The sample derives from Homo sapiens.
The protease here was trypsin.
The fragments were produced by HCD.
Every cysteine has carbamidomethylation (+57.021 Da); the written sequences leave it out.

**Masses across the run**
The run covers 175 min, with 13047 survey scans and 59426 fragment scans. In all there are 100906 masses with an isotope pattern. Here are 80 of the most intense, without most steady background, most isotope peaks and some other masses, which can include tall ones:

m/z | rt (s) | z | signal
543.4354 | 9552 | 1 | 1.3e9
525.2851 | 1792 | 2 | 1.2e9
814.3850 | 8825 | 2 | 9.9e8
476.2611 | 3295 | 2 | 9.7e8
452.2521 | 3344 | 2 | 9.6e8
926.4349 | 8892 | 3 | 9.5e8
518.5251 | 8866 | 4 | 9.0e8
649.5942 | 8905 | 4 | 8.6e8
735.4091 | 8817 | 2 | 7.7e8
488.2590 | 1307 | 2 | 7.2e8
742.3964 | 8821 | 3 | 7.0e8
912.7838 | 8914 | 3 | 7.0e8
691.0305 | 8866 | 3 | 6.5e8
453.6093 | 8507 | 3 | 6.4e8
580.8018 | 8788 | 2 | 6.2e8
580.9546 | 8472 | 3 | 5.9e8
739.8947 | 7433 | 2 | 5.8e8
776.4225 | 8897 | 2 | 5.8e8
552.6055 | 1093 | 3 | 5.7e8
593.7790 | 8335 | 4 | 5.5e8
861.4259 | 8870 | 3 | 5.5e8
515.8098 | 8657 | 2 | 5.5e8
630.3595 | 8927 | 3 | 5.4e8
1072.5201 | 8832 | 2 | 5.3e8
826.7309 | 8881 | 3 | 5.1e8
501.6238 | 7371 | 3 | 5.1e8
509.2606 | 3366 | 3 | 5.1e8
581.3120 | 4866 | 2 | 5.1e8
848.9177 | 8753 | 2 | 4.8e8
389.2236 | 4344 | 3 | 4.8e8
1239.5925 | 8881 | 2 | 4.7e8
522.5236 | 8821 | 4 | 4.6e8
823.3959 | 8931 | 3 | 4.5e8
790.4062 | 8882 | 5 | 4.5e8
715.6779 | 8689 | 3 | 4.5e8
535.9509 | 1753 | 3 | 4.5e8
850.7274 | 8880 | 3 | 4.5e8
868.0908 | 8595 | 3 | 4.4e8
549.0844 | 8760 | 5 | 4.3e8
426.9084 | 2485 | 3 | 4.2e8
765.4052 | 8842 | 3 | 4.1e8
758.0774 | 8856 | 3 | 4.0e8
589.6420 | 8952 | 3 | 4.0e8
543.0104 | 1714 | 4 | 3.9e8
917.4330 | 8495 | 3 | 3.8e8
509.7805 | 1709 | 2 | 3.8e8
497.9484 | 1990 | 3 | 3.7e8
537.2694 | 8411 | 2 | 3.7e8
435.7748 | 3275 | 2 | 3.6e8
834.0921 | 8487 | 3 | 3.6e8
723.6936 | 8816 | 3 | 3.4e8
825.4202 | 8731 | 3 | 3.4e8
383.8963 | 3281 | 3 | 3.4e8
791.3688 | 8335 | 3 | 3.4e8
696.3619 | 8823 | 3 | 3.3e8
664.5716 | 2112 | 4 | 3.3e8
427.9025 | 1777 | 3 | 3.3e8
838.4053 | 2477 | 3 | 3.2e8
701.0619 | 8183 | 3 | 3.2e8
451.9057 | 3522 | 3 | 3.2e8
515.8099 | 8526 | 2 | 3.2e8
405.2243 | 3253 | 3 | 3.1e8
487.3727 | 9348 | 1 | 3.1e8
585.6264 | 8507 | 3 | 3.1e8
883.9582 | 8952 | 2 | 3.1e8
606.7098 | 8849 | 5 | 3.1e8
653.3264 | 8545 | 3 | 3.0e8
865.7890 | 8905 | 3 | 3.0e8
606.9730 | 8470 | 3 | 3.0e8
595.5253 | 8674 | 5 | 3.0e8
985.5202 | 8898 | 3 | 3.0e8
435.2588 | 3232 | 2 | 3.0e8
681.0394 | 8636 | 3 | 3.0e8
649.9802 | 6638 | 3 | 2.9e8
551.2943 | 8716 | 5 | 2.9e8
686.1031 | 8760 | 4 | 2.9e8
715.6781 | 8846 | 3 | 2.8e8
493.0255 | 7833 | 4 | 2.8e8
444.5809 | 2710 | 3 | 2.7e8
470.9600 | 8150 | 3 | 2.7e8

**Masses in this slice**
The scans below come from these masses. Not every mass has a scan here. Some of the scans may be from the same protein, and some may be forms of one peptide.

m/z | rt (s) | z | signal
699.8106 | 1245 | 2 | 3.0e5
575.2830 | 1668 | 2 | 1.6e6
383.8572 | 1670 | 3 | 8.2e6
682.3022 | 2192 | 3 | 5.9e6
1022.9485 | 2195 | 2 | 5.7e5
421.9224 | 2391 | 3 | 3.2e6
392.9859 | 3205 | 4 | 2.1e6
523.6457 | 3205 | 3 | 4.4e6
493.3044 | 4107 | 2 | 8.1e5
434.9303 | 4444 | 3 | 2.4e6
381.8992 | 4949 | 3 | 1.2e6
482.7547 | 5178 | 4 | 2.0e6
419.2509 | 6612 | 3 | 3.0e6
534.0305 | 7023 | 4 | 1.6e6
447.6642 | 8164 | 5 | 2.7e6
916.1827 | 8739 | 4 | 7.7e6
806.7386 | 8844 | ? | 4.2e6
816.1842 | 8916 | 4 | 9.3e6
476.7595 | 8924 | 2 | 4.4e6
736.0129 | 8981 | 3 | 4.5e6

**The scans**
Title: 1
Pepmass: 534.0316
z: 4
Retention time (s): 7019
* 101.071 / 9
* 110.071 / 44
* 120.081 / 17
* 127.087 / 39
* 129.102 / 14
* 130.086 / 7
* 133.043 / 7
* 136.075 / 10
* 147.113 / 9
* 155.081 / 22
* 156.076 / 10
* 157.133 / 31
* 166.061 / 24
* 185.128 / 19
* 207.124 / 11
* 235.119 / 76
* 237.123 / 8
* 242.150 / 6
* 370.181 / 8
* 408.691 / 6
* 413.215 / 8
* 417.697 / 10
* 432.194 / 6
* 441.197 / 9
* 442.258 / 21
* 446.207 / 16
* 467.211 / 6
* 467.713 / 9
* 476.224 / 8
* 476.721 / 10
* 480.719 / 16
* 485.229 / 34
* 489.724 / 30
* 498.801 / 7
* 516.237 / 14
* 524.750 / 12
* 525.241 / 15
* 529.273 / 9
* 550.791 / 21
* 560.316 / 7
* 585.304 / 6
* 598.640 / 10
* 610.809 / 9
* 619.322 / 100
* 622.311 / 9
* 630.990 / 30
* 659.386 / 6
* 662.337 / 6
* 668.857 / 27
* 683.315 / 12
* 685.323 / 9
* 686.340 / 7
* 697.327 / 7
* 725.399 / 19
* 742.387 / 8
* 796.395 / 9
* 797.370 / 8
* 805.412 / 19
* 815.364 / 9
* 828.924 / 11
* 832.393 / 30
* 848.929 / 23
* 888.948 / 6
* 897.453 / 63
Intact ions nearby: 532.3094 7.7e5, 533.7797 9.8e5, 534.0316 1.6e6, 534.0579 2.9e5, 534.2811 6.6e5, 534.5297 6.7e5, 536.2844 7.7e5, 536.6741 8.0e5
Proposed sequence: LAGPPSCIVPLMRQYRHH with an M+1 precursor
P(correct): 99%
Source protein: Serine/threonine-protein kinase PAK 5 (PAK5, Q9P286)
Fragment ions:
- 101.071: Q immonium
- 110.071: H immonium
- 127.087: int GP-CO
- 133.043: C(cam) immonium
- 136.075: Y immonium
- 155.081: int GP
- 156.076: y1
- 157.133: a2
- 185.128: b2
- 242.150: b3
- 413.215: y9+++
- 529.273: precursor-H2O++++
- 598.640: y14+++
- 610.809: y9-NH3++
- 619.322: y9++
- 630.990: y15+++
- 668.857: y10++
- 683.315: b7
- 725.399: y11++
- 796.395: b8
- 805.412: y12++
- 848.929: y13++
- 888.948: y14-NH3++
- 897.453: y14++

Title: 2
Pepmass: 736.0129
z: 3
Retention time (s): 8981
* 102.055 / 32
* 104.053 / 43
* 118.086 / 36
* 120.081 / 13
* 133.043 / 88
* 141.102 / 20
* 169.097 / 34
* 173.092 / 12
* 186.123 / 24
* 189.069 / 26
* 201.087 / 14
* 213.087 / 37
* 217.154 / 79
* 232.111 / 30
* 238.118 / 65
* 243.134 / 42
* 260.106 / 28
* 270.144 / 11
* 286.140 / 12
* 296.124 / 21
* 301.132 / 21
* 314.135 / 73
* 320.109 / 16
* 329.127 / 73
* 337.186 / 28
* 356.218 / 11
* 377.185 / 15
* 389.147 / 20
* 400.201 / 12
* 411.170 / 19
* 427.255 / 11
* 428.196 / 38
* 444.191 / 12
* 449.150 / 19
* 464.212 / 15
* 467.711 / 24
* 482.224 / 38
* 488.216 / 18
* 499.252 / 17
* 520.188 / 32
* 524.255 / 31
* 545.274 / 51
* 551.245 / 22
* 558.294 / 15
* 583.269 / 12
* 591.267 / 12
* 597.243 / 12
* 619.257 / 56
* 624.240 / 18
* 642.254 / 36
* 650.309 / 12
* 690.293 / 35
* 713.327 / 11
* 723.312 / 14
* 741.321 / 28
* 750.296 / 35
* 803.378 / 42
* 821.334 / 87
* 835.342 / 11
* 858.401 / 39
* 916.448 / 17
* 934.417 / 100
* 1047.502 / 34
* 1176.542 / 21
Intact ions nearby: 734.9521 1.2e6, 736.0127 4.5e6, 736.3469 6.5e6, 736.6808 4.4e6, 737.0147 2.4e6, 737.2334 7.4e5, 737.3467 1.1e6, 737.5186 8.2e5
Proposed sequence: MGMEAVMALLEATPDTPACVV
P(correct): 99%
Source protein: ATP-dependent 6-phosphofructokinase, liver type (PFKL, P17858)
Fragment ions:
- 102.055: E immonium
- 104.053: M immonium
- 118.086: y1
- 133.043: C(cam) immonium
- 189.069: b2
- 217.154: y2
- 270.144: int ATP
- 296.124: int TPD-H2O
- 314.135: int TPD
- 320.109: b3
- 329.127: int PAC
- 356.218: int LLE
- 377.185: y3
- 389.147: int GMEA
- 427.255: int ALLE
- 428.196: int PACV
- 449.150: b4
- 482.224: int PDTPA
- 520.188: b5
- 545.274: y5
- 619.257: b6
- 642.254: int PDTPAC
- 750.296: b7
- 821.334: b8
- 858.401: y8
- 934.417: b9
- 1047.502: b10
- 1176.542: b11

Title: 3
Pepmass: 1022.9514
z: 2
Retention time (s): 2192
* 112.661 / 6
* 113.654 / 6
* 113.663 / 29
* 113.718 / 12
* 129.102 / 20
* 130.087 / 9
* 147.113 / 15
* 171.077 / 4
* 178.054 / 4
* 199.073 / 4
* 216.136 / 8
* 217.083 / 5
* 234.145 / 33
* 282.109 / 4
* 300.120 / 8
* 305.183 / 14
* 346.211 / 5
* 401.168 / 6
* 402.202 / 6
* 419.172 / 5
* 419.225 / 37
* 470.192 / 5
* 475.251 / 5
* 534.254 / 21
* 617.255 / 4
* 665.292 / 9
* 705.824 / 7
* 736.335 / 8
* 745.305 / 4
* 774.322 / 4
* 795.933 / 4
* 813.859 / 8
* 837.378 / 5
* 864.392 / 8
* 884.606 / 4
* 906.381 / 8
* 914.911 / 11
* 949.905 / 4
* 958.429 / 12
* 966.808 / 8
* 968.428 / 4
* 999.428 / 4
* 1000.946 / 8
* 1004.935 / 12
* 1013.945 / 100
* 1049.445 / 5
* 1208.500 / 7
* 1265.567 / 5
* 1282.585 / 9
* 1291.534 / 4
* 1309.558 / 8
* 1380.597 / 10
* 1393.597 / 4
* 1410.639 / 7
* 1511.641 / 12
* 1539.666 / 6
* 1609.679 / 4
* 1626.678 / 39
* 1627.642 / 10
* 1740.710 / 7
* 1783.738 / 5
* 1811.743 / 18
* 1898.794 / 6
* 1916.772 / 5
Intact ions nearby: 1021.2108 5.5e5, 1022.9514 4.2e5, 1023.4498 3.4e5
Proposed sequence: ESTTSEQSARMTAMDNASK
P(correct): 99%
Source protein: ATP synthase F(1) complex subunit gamma, mitochondrial (ATP5F1C, P36542)
Fragment ions:
- 129.102: y1-H2O
- 130.087: y1-NH3
- 147.113: y1
- 199.073: b2-H2O
- 216.136: y2-H2O
- 217.083: b2
- 234.145: y2
- 300.120: b3-H2O
- 305.183: y3
- 401.168: b4-H2O
- 402.202: y4-NH3
- 419.172: b4
- 419.225: y4
- 534.254: y5
- 665.292: y6
- 705.824: y13++
- 736.335: y7
- 745.305: b7-H2O
- 813.859: y15++
- 837.378: y8
- 864.392: y16++
- 906.381: b17++
- 914.911: y17++
- 949.905: b18++
- 958.429: y18++
- 968.428: y9
- 1013.945: precursor-H2O++
- 1208.500: b11
- 1265.567: y12-NH3
- 1282.585: y12
- 1291.534: b12-H2O
- 1309.558: b12
- 1380.597: b13
- 1393.597: y13-NH3
- 1410.639: y13
- 1511.641: b14
- 1539.666: y14
- 1609.679: y15-NH3
- 1626.678: b15
- 1740.710: b16
- 1811.743: b17
- 1898.794: b18

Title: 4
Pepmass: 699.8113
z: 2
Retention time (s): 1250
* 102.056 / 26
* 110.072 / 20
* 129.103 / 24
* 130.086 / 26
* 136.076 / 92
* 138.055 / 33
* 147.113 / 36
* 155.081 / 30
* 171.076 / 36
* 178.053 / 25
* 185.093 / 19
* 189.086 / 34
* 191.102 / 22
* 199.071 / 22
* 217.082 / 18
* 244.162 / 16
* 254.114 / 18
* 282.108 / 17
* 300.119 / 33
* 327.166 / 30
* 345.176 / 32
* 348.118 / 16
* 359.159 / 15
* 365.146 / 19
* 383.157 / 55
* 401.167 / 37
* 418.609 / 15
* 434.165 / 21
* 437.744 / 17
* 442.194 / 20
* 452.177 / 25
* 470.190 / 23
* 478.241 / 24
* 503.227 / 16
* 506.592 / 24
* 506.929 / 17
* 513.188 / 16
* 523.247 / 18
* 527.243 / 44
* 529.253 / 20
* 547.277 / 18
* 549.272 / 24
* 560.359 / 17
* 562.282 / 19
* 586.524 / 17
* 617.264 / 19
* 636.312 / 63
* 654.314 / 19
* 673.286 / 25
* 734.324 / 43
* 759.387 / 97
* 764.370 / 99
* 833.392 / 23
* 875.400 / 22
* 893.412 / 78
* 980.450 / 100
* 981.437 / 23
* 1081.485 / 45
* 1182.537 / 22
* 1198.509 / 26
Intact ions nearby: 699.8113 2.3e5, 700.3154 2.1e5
Relative to scan 3, the neutral mass is about 646.28 Da lighter. Recurring here: scan 3's b2. Moved by the same mass: scan 3's y8 to 191.102 (y2 here), y12 to 636.312 (y6 here), y13 to 764.370 (y7 here).
Proposed sequence: ESTTSEQSARMTA
P(correct): 99%
Source protein: ATP synthase F(1) complex subunit gamma, mitochondrial (ATP5F1C, P36542)
Fragment ions:
- 102.056: a1
- 189.086: a2
- 191.102: y2
- 199.071: b2-H2O
- 217.082: b2
- 300.119: b3-H2O
- 401.167: b4-H2O
- 478.241: y4
- 549.272: y5
- 636.312: y6
- 764.370: y7
- 875.400: y8-H2O
- 893.412: y8
- 980.450: y9
- 1081.485: y10
- 1182.537: y11

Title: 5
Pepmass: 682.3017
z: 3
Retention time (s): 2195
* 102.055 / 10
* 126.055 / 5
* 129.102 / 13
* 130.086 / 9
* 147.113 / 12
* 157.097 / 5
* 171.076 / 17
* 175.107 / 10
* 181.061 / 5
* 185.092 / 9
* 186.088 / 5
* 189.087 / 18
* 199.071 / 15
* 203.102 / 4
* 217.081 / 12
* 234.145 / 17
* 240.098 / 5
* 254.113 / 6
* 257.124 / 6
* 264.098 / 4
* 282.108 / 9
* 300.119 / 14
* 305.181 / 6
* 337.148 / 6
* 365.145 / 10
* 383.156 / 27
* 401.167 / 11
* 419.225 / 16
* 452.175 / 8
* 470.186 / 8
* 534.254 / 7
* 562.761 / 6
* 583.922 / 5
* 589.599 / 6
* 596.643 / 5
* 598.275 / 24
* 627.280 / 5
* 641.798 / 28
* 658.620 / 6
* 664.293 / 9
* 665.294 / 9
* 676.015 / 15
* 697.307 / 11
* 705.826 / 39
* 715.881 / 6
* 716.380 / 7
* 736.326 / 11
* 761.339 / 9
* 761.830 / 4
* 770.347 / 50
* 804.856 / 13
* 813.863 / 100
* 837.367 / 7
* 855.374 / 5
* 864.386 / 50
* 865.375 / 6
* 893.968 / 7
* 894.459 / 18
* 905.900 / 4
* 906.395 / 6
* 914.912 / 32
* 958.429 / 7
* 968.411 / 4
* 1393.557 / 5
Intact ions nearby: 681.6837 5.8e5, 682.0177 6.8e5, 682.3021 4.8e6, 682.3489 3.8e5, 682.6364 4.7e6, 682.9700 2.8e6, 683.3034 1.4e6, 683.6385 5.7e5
The same neutral mass as scan 3, at another charge and at about the same time. Recurring here: that scan's y7, y8, y9, y13++, y15++, y16++, y17++ and y18++.
Proposed sequence: ESTTSEQSARMTAMDNASK
P(correct): 99%
Source protein: ATP synthase F(1) complex subunit gamma, mitochondrial (ATP5F1C, P36542)
Fragment ions:
- 102.055: a1
- 129.102: y1-H2O
- 130.086: y1-NH3
- 147.113: y1
- 175.107: int TT-CO
- 185.092: int TT-H2O
- 186.088: int NA
- 189.087: a2
- 199.071: b2-H2O
- 203.102: int TT
- 217.081: b2
- 234.145: y2
- 300.119: b3-H2O
- 305.181: y3
- 401.167: b4-H2O
- 419.225: y4
- 534.254: y5
- 562.761: y10++
- 598.275: y11++
- 641.798: y12++
- 665.294: y6
- 697.307: y13-NH3++
- 705.826: y13++
- 736.326: y7
- 761.339: y14-H2O++
- 761.830: y14-NH3++
- 770.347: y14++
- 804.856: y15-H2O++
- 813.863: y15++
- 837.367: y8
- 855.374: y16-H2O++
- 864.386: y16++
- 905.900: y17-H2O++
- 906.395: y17-H2O++ M+1
- 914.912: y17++
- 958.429: y18++
- 968.411: y9

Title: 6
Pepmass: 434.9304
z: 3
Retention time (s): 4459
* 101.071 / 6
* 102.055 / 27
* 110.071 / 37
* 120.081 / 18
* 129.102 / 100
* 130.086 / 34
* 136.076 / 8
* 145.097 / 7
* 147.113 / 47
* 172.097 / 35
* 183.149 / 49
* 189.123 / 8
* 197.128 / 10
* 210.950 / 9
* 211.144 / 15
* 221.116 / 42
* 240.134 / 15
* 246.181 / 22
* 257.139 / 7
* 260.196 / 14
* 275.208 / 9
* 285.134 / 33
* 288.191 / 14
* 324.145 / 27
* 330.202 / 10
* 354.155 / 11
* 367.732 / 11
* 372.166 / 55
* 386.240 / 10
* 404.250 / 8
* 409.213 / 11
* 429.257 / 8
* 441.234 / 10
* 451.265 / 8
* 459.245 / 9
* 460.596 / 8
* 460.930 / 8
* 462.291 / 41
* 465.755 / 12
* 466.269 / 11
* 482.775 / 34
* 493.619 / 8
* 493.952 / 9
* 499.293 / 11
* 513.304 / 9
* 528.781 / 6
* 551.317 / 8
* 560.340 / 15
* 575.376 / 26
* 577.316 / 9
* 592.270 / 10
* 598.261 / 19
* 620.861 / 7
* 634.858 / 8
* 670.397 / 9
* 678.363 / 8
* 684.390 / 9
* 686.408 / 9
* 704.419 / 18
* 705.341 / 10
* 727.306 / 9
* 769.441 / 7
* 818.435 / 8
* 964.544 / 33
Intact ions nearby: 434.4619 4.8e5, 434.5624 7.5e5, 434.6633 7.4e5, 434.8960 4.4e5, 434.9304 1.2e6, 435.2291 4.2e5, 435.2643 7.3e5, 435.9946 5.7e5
Proposed sequence: KPIPDEHLILK
P(correct): 99%
Source protein: Protein transport protein Sec31A (SEC31A, O94979)
Fragment ions:
- 102.055: E immonium
- 110.071: H immonium
- 129.102: y1-H2O
- 130.086: y1-NH3
- 147.113: y1
- 260.196: y2
- 367.732: y6-H2O++
- 409.213: b7++
- 429.257: precursor-NH3+++
- 465.755: b8++
- 482.775: y8++
- 551.317: b5
- 592.270: int PDEHL
- 964.544: y8

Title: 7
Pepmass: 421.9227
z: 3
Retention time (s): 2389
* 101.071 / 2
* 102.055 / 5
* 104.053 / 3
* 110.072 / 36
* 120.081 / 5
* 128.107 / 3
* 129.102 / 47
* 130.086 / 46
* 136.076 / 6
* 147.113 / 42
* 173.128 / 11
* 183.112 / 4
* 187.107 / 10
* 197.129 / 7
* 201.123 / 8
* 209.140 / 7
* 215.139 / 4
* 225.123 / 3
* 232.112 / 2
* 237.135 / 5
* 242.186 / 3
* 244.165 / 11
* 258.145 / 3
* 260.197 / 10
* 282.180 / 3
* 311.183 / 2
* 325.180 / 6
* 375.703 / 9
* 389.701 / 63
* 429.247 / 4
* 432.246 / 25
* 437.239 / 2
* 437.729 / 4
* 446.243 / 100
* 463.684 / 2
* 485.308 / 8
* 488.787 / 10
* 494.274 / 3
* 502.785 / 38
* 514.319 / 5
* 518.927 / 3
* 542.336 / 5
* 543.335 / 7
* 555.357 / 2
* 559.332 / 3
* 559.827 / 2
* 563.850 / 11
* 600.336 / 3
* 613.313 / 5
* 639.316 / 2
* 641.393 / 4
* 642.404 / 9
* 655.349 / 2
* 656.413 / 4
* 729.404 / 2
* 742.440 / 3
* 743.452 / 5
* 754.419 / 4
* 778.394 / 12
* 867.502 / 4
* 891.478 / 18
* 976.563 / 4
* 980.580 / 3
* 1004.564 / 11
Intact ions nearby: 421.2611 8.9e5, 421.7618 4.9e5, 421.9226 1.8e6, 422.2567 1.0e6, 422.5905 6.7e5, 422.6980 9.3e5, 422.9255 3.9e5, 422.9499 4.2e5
Proposed sequence: HVRQQELLLK
P(correct): 99%
Source protein: GRB10-interacting GYF protein 1 (GIGYF1, O75420)
Fragment ions:
- 101.071: Q immonium
- 102.055: E immonium
- 110.072: H immonium
- 129.102: y1-H2O
- 130.086: y1-NH3
- 147.113: y1
- 209.140: a2
- 237.135: b2
- 242.186: y2-H2O
- 260.197: y2
- 325.180: b5++
- 389.701: b6++
- 437.239: b7-H2O++
- 437.729: b7-NH3++
- 446.243: b7++
- 494.274: b8-NH3++
- 502.785: b8++
- 514.319: y8++
- 559.332: b9++
- 563.850: y9++
- 778.394: b6
- 891.478: b7
- 976.563: a8
- 1004.564: b8

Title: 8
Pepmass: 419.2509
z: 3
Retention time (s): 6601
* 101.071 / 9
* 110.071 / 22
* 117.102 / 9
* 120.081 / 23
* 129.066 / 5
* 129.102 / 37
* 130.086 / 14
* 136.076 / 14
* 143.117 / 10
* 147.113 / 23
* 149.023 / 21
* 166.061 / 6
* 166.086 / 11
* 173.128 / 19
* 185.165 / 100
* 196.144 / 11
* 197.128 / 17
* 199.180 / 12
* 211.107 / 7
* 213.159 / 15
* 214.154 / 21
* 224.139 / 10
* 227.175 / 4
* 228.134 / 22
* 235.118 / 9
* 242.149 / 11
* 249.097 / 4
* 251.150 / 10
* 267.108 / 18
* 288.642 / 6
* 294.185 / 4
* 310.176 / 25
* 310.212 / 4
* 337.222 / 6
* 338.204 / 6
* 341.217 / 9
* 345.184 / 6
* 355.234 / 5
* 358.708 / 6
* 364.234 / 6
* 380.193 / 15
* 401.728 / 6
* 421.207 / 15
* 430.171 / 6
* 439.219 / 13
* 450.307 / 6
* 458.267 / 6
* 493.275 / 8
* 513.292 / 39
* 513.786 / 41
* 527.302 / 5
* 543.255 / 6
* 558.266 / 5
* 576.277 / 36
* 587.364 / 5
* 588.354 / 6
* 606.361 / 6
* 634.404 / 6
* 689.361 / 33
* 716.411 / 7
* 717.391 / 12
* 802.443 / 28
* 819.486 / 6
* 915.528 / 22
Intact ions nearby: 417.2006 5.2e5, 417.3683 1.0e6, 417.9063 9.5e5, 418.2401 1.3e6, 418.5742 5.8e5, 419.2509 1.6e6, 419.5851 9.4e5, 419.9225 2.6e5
Proposed sequence: LVQLILHEYK
P(correct): 99%
Source protein: Developmentally-regulated GTP-binding protein 2 (DRG2, P55039)
Fragment ions:
- 101.071: Q immonium
- 110.071: H immonium
- 129.102: y1-H2O
- 130.086: y1-NH3
- 136.076: Y immonium
- 147.113: y1
- 185.165: a2
- 199.180: int LI-CO
- 211.107: y3-H2O++
- 213.159: b2
- 214.154: int QL-CO
- 227.175: int LI
- 228.134: int VQ
- 242.149: int QL
- 249.097: int HE-H2O
- 251.150: int LH
- 267.108: int HE
- 288.642: y4++
- 310.176: y2
- 341.217: b3
- 345.184: y5++
- 355.234: int QLI
- 364.234: int ILH
- 380.193: int LHE
- 401.728: y6++
- 421.207: y3-H2O
- 430.171: int HEY
- 439.219: y3
- 458.267: y7++
- 493.275: int ILHE
- 513.292: y8-H2O++
- 513.786: y8-NH3++
- 543.255: int LHEY
- 558.266: y4-H2O
- 576.277: y4
- 689.361: y5
- 802.443: y6
- 915.528: y7

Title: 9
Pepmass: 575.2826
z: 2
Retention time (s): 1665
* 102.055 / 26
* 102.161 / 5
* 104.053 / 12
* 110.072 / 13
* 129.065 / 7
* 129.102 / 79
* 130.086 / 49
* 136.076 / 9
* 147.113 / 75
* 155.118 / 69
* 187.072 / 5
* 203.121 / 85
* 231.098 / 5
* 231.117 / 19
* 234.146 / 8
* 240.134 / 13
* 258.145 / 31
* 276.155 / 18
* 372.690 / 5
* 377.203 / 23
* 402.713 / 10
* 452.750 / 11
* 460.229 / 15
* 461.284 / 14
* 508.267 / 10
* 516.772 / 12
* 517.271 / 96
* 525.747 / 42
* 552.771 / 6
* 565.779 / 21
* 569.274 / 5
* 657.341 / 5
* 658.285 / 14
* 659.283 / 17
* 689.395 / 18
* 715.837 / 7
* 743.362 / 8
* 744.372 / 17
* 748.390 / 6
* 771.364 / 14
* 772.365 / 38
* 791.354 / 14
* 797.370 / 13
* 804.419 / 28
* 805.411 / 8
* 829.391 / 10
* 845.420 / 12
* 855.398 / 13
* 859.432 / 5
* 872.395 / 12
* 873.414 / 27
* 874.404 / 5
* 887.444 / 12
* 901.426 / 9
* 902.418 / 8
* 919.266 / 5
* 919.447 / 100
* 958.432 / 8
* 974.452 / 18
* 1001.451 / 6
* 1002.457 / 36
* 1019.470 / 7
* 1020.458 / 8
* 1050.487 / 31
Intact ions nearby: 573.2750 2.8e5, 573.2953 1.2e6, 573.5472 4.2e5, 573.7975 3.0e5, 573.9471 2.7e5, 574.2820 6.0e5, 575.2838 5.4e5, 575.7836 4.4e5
Proposed sequence: VMDDLDRASK
P(correct): 99%
Source protein: Alanine--tRNA ligase, cytoplasmic (AARS1, P49588)
Fragment ions:
- 104.053: M immonium
- 129.102: y1-H2O
- 130.086: y1-NH3
- 147.113: y1
- 203.121: a2
- 231.117: b2
- 234.146: y2
- 402.713: y7++
- 460.229: y8++
- 461.284: y4
- 525.747: y9++
- 689.395: y6
- 804.419: y7
- 901.426: y8-H2O
- 902.418: y8-NH3
- 919.447: y8
- 1050.487: y9

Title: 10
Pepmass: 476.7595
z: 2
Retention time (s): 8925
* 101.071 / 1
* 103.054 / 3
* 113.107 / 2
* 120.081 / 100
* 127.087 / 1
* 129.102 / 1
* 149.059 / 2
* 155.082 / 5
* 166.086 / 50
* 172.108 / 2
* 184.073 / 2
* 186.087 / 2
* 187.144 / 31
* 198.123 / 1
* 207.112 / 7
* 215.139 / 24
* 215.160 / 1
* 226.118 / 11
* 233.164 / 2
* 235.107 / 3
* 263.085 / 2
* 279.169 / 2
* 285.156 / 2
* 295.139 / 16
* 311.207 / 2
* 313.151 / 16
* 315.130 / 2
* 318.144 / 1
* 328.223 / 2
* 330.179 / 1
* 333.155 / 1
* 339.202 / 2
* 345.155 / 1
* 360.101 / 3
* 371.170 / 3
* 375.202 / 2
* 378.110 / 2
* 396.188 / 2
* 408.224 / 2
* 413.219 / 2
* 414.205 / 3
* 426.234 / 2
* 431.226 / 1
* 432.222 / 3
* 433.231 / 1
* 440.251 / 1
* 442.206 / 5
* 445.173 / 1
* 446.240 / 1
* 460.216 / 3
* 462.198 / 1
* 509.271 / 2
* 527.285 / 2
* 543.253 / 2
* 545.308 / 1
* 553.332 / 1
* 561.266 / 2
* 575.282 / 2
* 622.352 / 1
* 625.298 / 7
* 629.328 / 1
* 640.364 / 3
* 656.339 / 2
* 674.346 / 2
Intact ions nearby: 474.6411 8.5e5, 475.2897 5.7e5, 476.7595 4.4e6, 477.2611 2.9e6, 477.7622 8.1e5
Proposed sequence: IFNAEVLF
P(correct): 95%
Source protein: Developmentally-regulated GTP-binding protein 2 (DRG2, P55039)
Fragment ions:
- 120.081: F immonium
- 166.086: y1
- 186.087: int NA
- 233.164: a2
- 279.169: y2
- 315.130: int NAE
- 333.155: int FNA
- 375.202: b3
- 446.240: b4
- 462.198: int FNAE
- 575.282: b5
- 656.339: b6-H2O
- 674.346: b6

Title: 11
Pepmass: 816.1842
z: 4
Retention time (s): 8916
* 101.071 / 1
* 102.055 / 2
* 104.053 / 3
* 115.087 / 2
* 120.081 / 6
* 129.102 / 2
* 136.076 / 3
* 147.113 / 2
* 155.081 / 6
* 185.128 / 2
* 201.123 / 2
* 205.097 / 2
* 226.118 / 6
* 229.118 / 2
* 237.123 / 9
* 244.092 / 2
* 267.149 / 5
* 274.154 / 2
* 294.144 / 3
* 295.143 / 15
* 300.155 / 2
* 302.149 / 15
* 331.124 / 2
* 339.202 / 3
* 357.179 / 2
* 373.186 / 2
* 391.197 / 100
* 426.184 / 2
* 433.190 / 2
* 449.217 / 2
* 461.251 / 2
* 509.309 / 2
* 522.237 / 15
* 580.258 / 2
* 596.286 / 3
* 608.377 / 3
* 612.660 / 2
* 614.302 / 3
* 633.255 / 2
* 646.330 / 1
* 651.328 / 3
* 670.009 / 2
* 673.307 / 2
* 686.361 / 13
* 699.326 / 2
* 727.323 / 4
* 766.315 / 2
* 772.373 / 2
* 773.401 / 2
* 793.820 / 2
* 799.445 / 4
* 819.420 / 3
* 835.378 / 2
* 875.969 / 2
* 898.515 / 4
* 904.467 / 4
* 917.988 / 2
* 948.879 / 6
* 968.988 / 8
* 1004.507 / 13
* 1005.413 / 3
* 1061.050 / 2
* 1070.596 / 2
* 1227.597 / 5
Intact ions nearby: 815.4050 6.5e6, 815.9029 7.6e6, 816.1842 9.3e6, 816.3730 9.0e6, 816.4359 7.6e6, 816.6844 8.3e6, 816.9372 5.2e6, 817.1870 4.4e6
Proposed sequence: AQTAPNKDVQREIADLGEALATAVIPQWQK
P(correct): 90%
Source protein: Alanine--tRNA ligase, cytoplasmic (AARS1, P49588)
Fragment ions:
- 101.071: Q immonium
- 102.055: E immonium
- 129.102: y1-H2O
- 147.113: y1
- 461.251: y3
- 646.330: b18+++
- 670.009: b19+++
- 686.361: y5
- 799.445: y6
- 819.420: b15++
- 898.515: y7
- 904.467: b17++
- 968.988: b18++
- 1004.507: b19++
- 1061.050: b20++
- 1070.596: y9

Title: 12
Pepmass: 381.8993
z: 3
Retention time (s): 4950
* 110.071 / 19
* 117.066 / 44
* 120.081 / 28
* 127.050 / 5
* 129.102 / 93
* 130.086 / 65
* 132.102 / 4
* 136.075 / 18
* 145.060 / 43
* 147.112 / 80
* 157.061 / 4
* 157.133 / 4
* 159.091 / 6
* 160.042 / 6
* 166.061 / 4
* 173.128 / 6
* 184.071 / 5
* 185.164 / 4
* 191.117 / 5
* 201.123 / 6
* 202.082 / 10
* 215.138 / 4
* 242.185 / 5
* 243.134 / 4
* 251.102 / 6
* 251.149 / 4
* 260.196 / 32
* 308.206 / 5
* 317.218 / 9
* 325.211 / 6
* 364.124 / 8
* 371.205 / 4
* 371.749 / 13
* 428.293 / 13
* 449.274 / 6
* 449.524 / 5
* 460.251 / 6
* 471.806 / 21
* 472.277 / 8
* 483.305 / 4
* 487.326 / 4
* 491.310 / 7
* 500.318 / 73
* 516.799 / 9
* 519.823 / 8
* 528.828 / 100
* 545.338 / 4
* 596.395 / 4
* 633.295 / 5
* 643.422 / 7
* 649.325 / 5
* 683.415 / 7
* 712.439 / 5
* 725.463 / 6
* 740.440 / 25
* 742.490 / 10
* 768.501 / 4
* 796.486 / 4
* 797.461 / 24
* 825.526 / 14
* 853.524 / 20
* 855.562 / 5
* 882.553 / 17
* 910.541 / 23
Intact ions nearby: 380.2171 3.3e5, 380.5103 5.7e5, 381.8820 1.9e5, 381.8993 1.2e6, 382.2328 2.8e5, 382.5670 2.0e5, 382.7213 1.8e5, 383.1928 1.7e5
Proposed sequence: SGGSLVRGLGLK
P(correct): 99%
Source protein: GRB10-interacting GYF protein 1 (GIGYF1, O75420)
Fragment ions:
- 117.066: a2
- 127.050: b2-H2O
- 129.102: y1-H2O
- 130.086: y1-NH3
- 145.060: b2
- 147.112: y1
- 173.128: int SL-CO
- 184.071: b3-H2O
- 201.123: int SL
- 202.082: b3
- 242.185: y2-H2O
- 260.196: y2
- 317.218: y3
- 371.749: y7++
- 428.293: y8++
- 471.806: y9++
- 487.326: y5
- 491.310: y10-H2O++
- 500.318: y10++
- 519.823: y11-H2O++
- 528.828: y11++
- 643.422: y6
- 725.463: y7-NH3
- 742.490: y7

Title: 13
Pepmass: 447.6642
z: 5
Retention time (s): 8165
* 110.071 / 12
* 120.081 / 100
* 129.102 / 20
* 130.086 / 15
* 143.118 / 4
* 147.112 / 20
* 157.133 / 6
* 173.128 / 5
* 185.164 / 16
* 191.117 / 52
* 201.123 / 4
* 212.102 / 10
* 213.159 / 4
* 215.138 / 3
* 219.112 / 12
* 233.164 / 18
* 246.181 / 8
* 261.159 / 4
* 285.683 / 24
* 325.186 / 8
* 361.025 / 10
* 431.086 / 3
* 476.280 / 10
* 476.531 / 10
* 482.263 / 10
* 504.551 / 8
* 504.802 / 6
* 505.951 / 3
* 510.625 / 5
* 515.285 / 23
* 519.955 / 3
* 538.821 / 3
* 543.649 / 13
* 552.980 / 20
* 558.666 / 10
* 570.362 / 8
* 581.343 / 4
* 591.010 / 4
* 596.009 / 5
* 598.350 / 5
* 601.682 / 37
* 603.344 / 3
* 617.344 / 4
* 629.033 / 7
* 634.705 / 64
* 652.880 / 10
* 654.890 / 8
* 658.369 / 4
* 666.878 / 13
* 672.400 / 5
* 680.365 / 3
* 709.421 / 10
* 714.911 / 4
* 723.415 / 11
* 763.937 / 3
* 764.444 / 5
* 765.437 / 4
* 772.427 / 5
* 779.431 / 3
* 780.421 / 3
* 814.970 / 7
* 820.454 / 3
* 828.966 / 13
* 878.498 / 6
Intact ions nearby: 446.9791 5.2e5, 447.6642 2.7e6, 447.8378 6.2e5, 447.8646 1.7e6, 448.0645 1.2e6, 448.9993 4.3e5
Proposed sequence: AFIVELRQLSRVNHPNIVK with an M+1 precursor
P(correct): 99%
Source protein: Mitogen-activated protein kinase kinase kinase 7 (MAP3K7, O43318)
Fragment ions:
- 110.071: H immonium
- 120.081: F immonium
- 129.102: y1-H2O
- 130.086: y1-NH3
- 147.112: y1
- 173.128: int LS-CO
- 185.164: int IV-CO
- 191.117: a2
- 201.123: int LS
- 212.102: int PN
- 213.159: int IV
- 219.112: b2
- 233.164: int FI-CO
- 246.181: y2
- 261.159: int FI
- 285.683: y5++
- 325.186: int PNI
- 538.821: y9++
- 558.666: y14+++
- 570.362: y5
- 601.682: y15+++
- 634.705: y16+++
- 672.400: y17+++
- 763.937: b13++
- 764.444: b13++ M+1

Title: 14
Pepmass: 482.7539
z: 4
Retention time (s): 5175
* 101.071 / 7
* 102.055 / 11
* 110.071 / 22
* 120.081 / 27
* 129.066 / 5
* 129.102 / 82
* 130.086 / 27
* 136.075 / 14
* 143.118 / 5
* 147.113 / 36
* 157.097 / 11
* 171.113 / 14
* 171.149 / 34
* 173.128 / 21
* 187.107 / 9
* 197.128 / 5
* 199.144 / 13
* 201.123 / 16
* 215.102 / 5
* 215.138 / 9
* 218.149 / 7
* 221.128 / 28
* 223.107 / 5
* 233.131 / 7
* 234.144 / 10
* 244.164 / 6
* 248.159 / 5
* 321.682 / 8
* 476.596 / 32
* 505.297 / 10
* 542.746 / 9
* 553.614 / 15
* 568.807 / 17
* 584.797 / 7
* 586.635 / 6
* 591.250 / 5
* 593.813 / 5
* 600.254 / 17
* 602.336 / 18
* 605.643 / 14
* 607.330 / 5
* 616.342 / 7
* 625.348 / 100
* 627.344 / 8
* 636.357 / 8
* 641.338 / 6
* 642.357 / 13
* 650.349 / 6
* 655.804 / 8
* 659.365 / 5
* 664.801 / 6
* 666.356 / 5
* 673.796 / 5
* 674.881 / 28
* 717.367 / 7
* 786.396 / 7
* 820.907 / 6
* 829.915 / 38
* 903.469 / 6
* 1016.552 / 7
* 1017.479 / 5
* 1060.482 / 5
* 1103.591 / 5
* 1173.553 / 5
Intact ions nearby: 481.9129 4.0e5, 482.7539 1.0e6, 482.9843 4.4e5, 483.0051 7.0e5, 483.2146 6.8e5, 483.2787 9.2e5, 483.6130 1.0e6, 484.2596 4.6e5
Proposed sequence: IGVSSDRGLCGAIHSSIAK
P(correct): 99%
Source protein: ATP synthase F(1) complex subunit gamma, mitochondrial (ATP5F1C, P36542)
Fragment ions:
- 110.071: H immonium
- 129.102: y1-H2O
- 130.086: y1-NH3
- 143.118: a2
- 147.113: y1
- 171.113: b2
- 201.123: y2-NH3
- 218.149: y2
- 321.682: y6++
- 505.297: y5
- 553.614: y16+++
- 586.635: y17+++
- 605.643: y18+++
- 642.357: y6
- 786.396: y15++
- 820.907: y16-H2O++
- 829.915: y16++

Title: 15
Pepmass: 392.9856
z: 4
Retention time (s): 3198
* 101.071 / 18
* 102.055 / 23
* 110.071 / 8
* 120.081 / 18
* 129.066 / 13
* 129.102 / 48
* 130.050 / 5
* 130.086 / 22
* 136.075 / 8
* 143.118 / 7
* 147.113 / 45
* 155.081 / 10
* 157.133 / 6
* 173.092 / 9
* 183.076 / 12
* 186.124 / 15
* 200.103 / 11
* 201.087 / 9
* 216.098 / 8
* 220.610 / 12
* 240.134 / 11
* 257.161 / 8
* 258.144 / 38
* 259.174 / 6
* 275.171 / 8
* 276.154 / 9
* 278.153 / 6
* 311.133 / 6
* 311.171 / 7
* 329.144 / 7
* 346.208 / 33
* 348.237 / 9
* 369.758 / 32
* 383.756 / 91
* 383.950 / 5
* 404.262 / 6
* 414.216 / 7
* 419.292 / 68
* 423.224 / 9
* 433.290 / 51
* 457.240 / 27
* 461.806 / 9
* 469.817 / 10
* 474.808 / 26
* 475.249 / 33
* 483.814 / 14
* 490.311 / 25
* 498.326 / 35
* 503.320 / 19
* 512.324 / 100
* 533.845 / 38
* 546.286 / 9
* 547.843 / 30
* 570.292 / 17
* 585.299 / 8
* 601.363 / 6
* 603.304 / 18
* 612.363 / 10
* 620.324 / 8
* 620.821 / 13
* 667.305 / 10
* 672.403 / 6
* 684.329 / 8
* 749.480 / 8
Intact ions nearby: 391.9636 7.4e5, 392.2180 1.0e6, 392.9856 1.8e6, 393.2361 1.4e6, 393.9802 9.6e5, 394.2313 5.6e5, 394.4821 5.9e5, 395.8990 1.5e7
Proposed sequence: GIRRIVAVTGAEAQK
P(correct): 99%
Source protein: Alanine--tRNA ligase, cytoplasmic (AARS1, P49588)
Fragment ions:
- 101.071: Q immonium
- 102.055: E immonium
- 129.066: int GA
- 129.102: y1-H2O
- 130.086: y1-NH3
- 143.118: a2
- 147.113: y1
- 173.092: int AE-CO
- 183.076: int AE-H2O
- 200.103: int AQ
- 201.087: int AE
- 257.161: y2-H2O
- 258.144: y2-NH3
- 275.171: y2
- 311.133: int EAQ-H2O
- 329.144: int EAQ
- 346.208: y3
- 348.237: b6++
- 383.756: b7++
- 433.290: b8++
- 457.240: y4-H2O
- 474.808: b9-H2O++
- 475.249: y4
- 483.814: b9++
- 503.320: b10-H2O++
- 512.324: b10++
- 546.286: y5
- 547.843: b11++
- 585.299: y6-H2O
- 603.304: y6
- 612.363: b12++
- 749.480: b7-NH3

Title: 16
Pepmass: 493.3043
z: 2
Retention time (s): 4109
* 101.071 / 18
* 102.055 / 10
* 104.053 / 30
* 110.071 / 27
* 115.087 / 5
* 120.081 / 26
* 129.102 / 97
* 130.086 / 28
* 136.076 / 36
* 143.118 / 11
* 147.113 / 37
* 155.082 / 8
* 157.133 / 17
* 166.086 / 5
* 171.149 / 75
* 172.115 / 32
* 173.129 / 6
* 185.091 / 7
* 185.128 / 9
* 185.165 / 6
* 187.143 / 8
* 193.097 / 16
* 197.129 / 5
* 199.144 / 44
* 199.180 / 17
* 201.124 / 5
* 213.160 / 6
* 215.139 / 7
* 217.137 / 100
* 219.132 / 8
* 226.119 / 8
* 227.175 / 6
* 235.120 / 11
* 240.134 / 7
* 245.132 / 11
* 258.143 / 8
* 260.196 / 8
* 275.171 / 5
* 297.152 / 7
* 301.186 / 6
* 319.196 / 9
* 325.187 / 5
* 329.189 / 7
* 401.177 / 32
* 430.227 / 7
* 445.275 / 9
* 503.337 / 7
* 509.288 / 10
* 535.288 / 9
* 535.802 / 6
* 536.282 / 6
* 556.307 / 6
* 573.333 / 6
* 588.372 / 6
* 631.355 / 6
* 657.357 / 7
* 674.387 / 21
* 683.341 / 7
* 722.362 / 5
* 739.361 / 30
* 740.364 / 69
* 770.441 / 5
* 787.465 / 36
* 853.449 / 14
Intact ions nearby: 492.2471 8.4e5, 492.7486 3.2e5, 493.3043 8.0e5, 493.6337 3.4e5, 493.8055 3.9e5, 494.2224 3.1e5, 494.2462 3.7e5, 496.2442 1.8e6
Proposed sequence: VVLTQANKL
P(correct): 99%
Source protein: Protein transport protein Sec31A (SEC31A, O94979)
Fragment ions:
- 101.071: Q immonium
- 171.149: a2
- 199.144: b2
- 260.196: y2
- 445.275: y4
- 556.307: y5-NH3
- 573.333: y5
- 657.357: y6-NH3
- 674.387: y6
- 770.441: y7-NH3
- 787.465: y7

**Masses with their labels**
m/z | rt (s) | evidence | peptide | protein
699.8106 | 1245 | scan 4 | ESTTSEQSARMTA | ATP5F1C
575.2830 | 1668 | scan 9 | VMDDLDRASK | AARS1
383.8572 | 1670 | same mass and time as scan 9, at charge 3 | VMDDLDRASK | AARS1
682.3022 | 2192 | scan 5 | ESTTSEQSARMTAMDNASK | ATP5F1C
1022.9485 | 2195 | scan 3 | ESTTSEQSARMTAMDNASK | ATP5F1C
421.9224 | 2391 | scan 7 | HVRQQELLLK | GIGYF1
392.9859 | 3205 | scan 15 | GIRRIVAVTGAEAQK | AARS1
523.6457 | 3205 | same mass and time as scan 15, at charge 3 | GIRRIVAVTGAEAQK | AARS1
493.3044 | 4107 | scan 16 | VVLTQANKL | SEC31A
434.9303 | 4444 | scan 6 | KPIPDEHLILK | SEC31A
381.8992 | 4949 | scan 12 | SGGSLVRGLGLK | GIGYF1
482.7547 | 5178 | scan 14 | IGVSSDRGLCGAIHSSIAK | ATP5F1C
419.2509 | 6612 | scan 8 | LVQLILHEYK | DRG2
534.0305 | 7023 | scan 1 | LAGPPSCIVPLMRQYRHH with an M+1 precursor | PAK5
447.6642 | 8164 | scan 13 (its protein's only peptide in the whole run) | AFIVELRQLSRVNHPNIVK with an M+1 precursor | MAP3K7 (rests on one peptide)
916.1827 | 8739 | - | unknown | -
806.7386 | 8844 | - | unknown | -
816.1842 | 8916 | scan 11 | AQTAPNKDVQREIADLGEALATAVIPQWQK | AARS1
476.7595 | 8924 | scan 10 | IFNAEVLF | DRG2
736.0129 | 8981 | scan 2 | MGMEAVMALLEATPDTPACVV | PFKL

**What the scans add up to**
- Scans 3, 4, 5 and 14: 3 peptides of ATP synthase F(1) complex subunit gamma, mitochondrial (ATP5F1C, P36542). These scans cover residues 94-112 and 244-262 of its 298 residues.
- Scans 6 and 16: 2 peptides of Protein transport protein Sec31A (SEC31A, O94979). These scans cover residues 1110-1120 and 1210-1218 of its 1220 residues.
- Scans 7 and 12: 2 peptides of GRB10-interacting GYF protein 1 (GIGYF1, O75420). These scans cover residues 731-740 and 847-858 of its 1035 residues.
- Scans 8 and 10: 2 peptides of Developmentally-regulated GTP-binding protein 2 (DRG2, P55039). These scans cover residues 202-219 of its 364 residues.
- Scans 9, 11 and 15: 3 peptides of Alanine--tRNA ligase, cytoplasmic (AARS1, P49588). These scans cover residues 748-762, 783-812 and 825-834 of its 968 residues.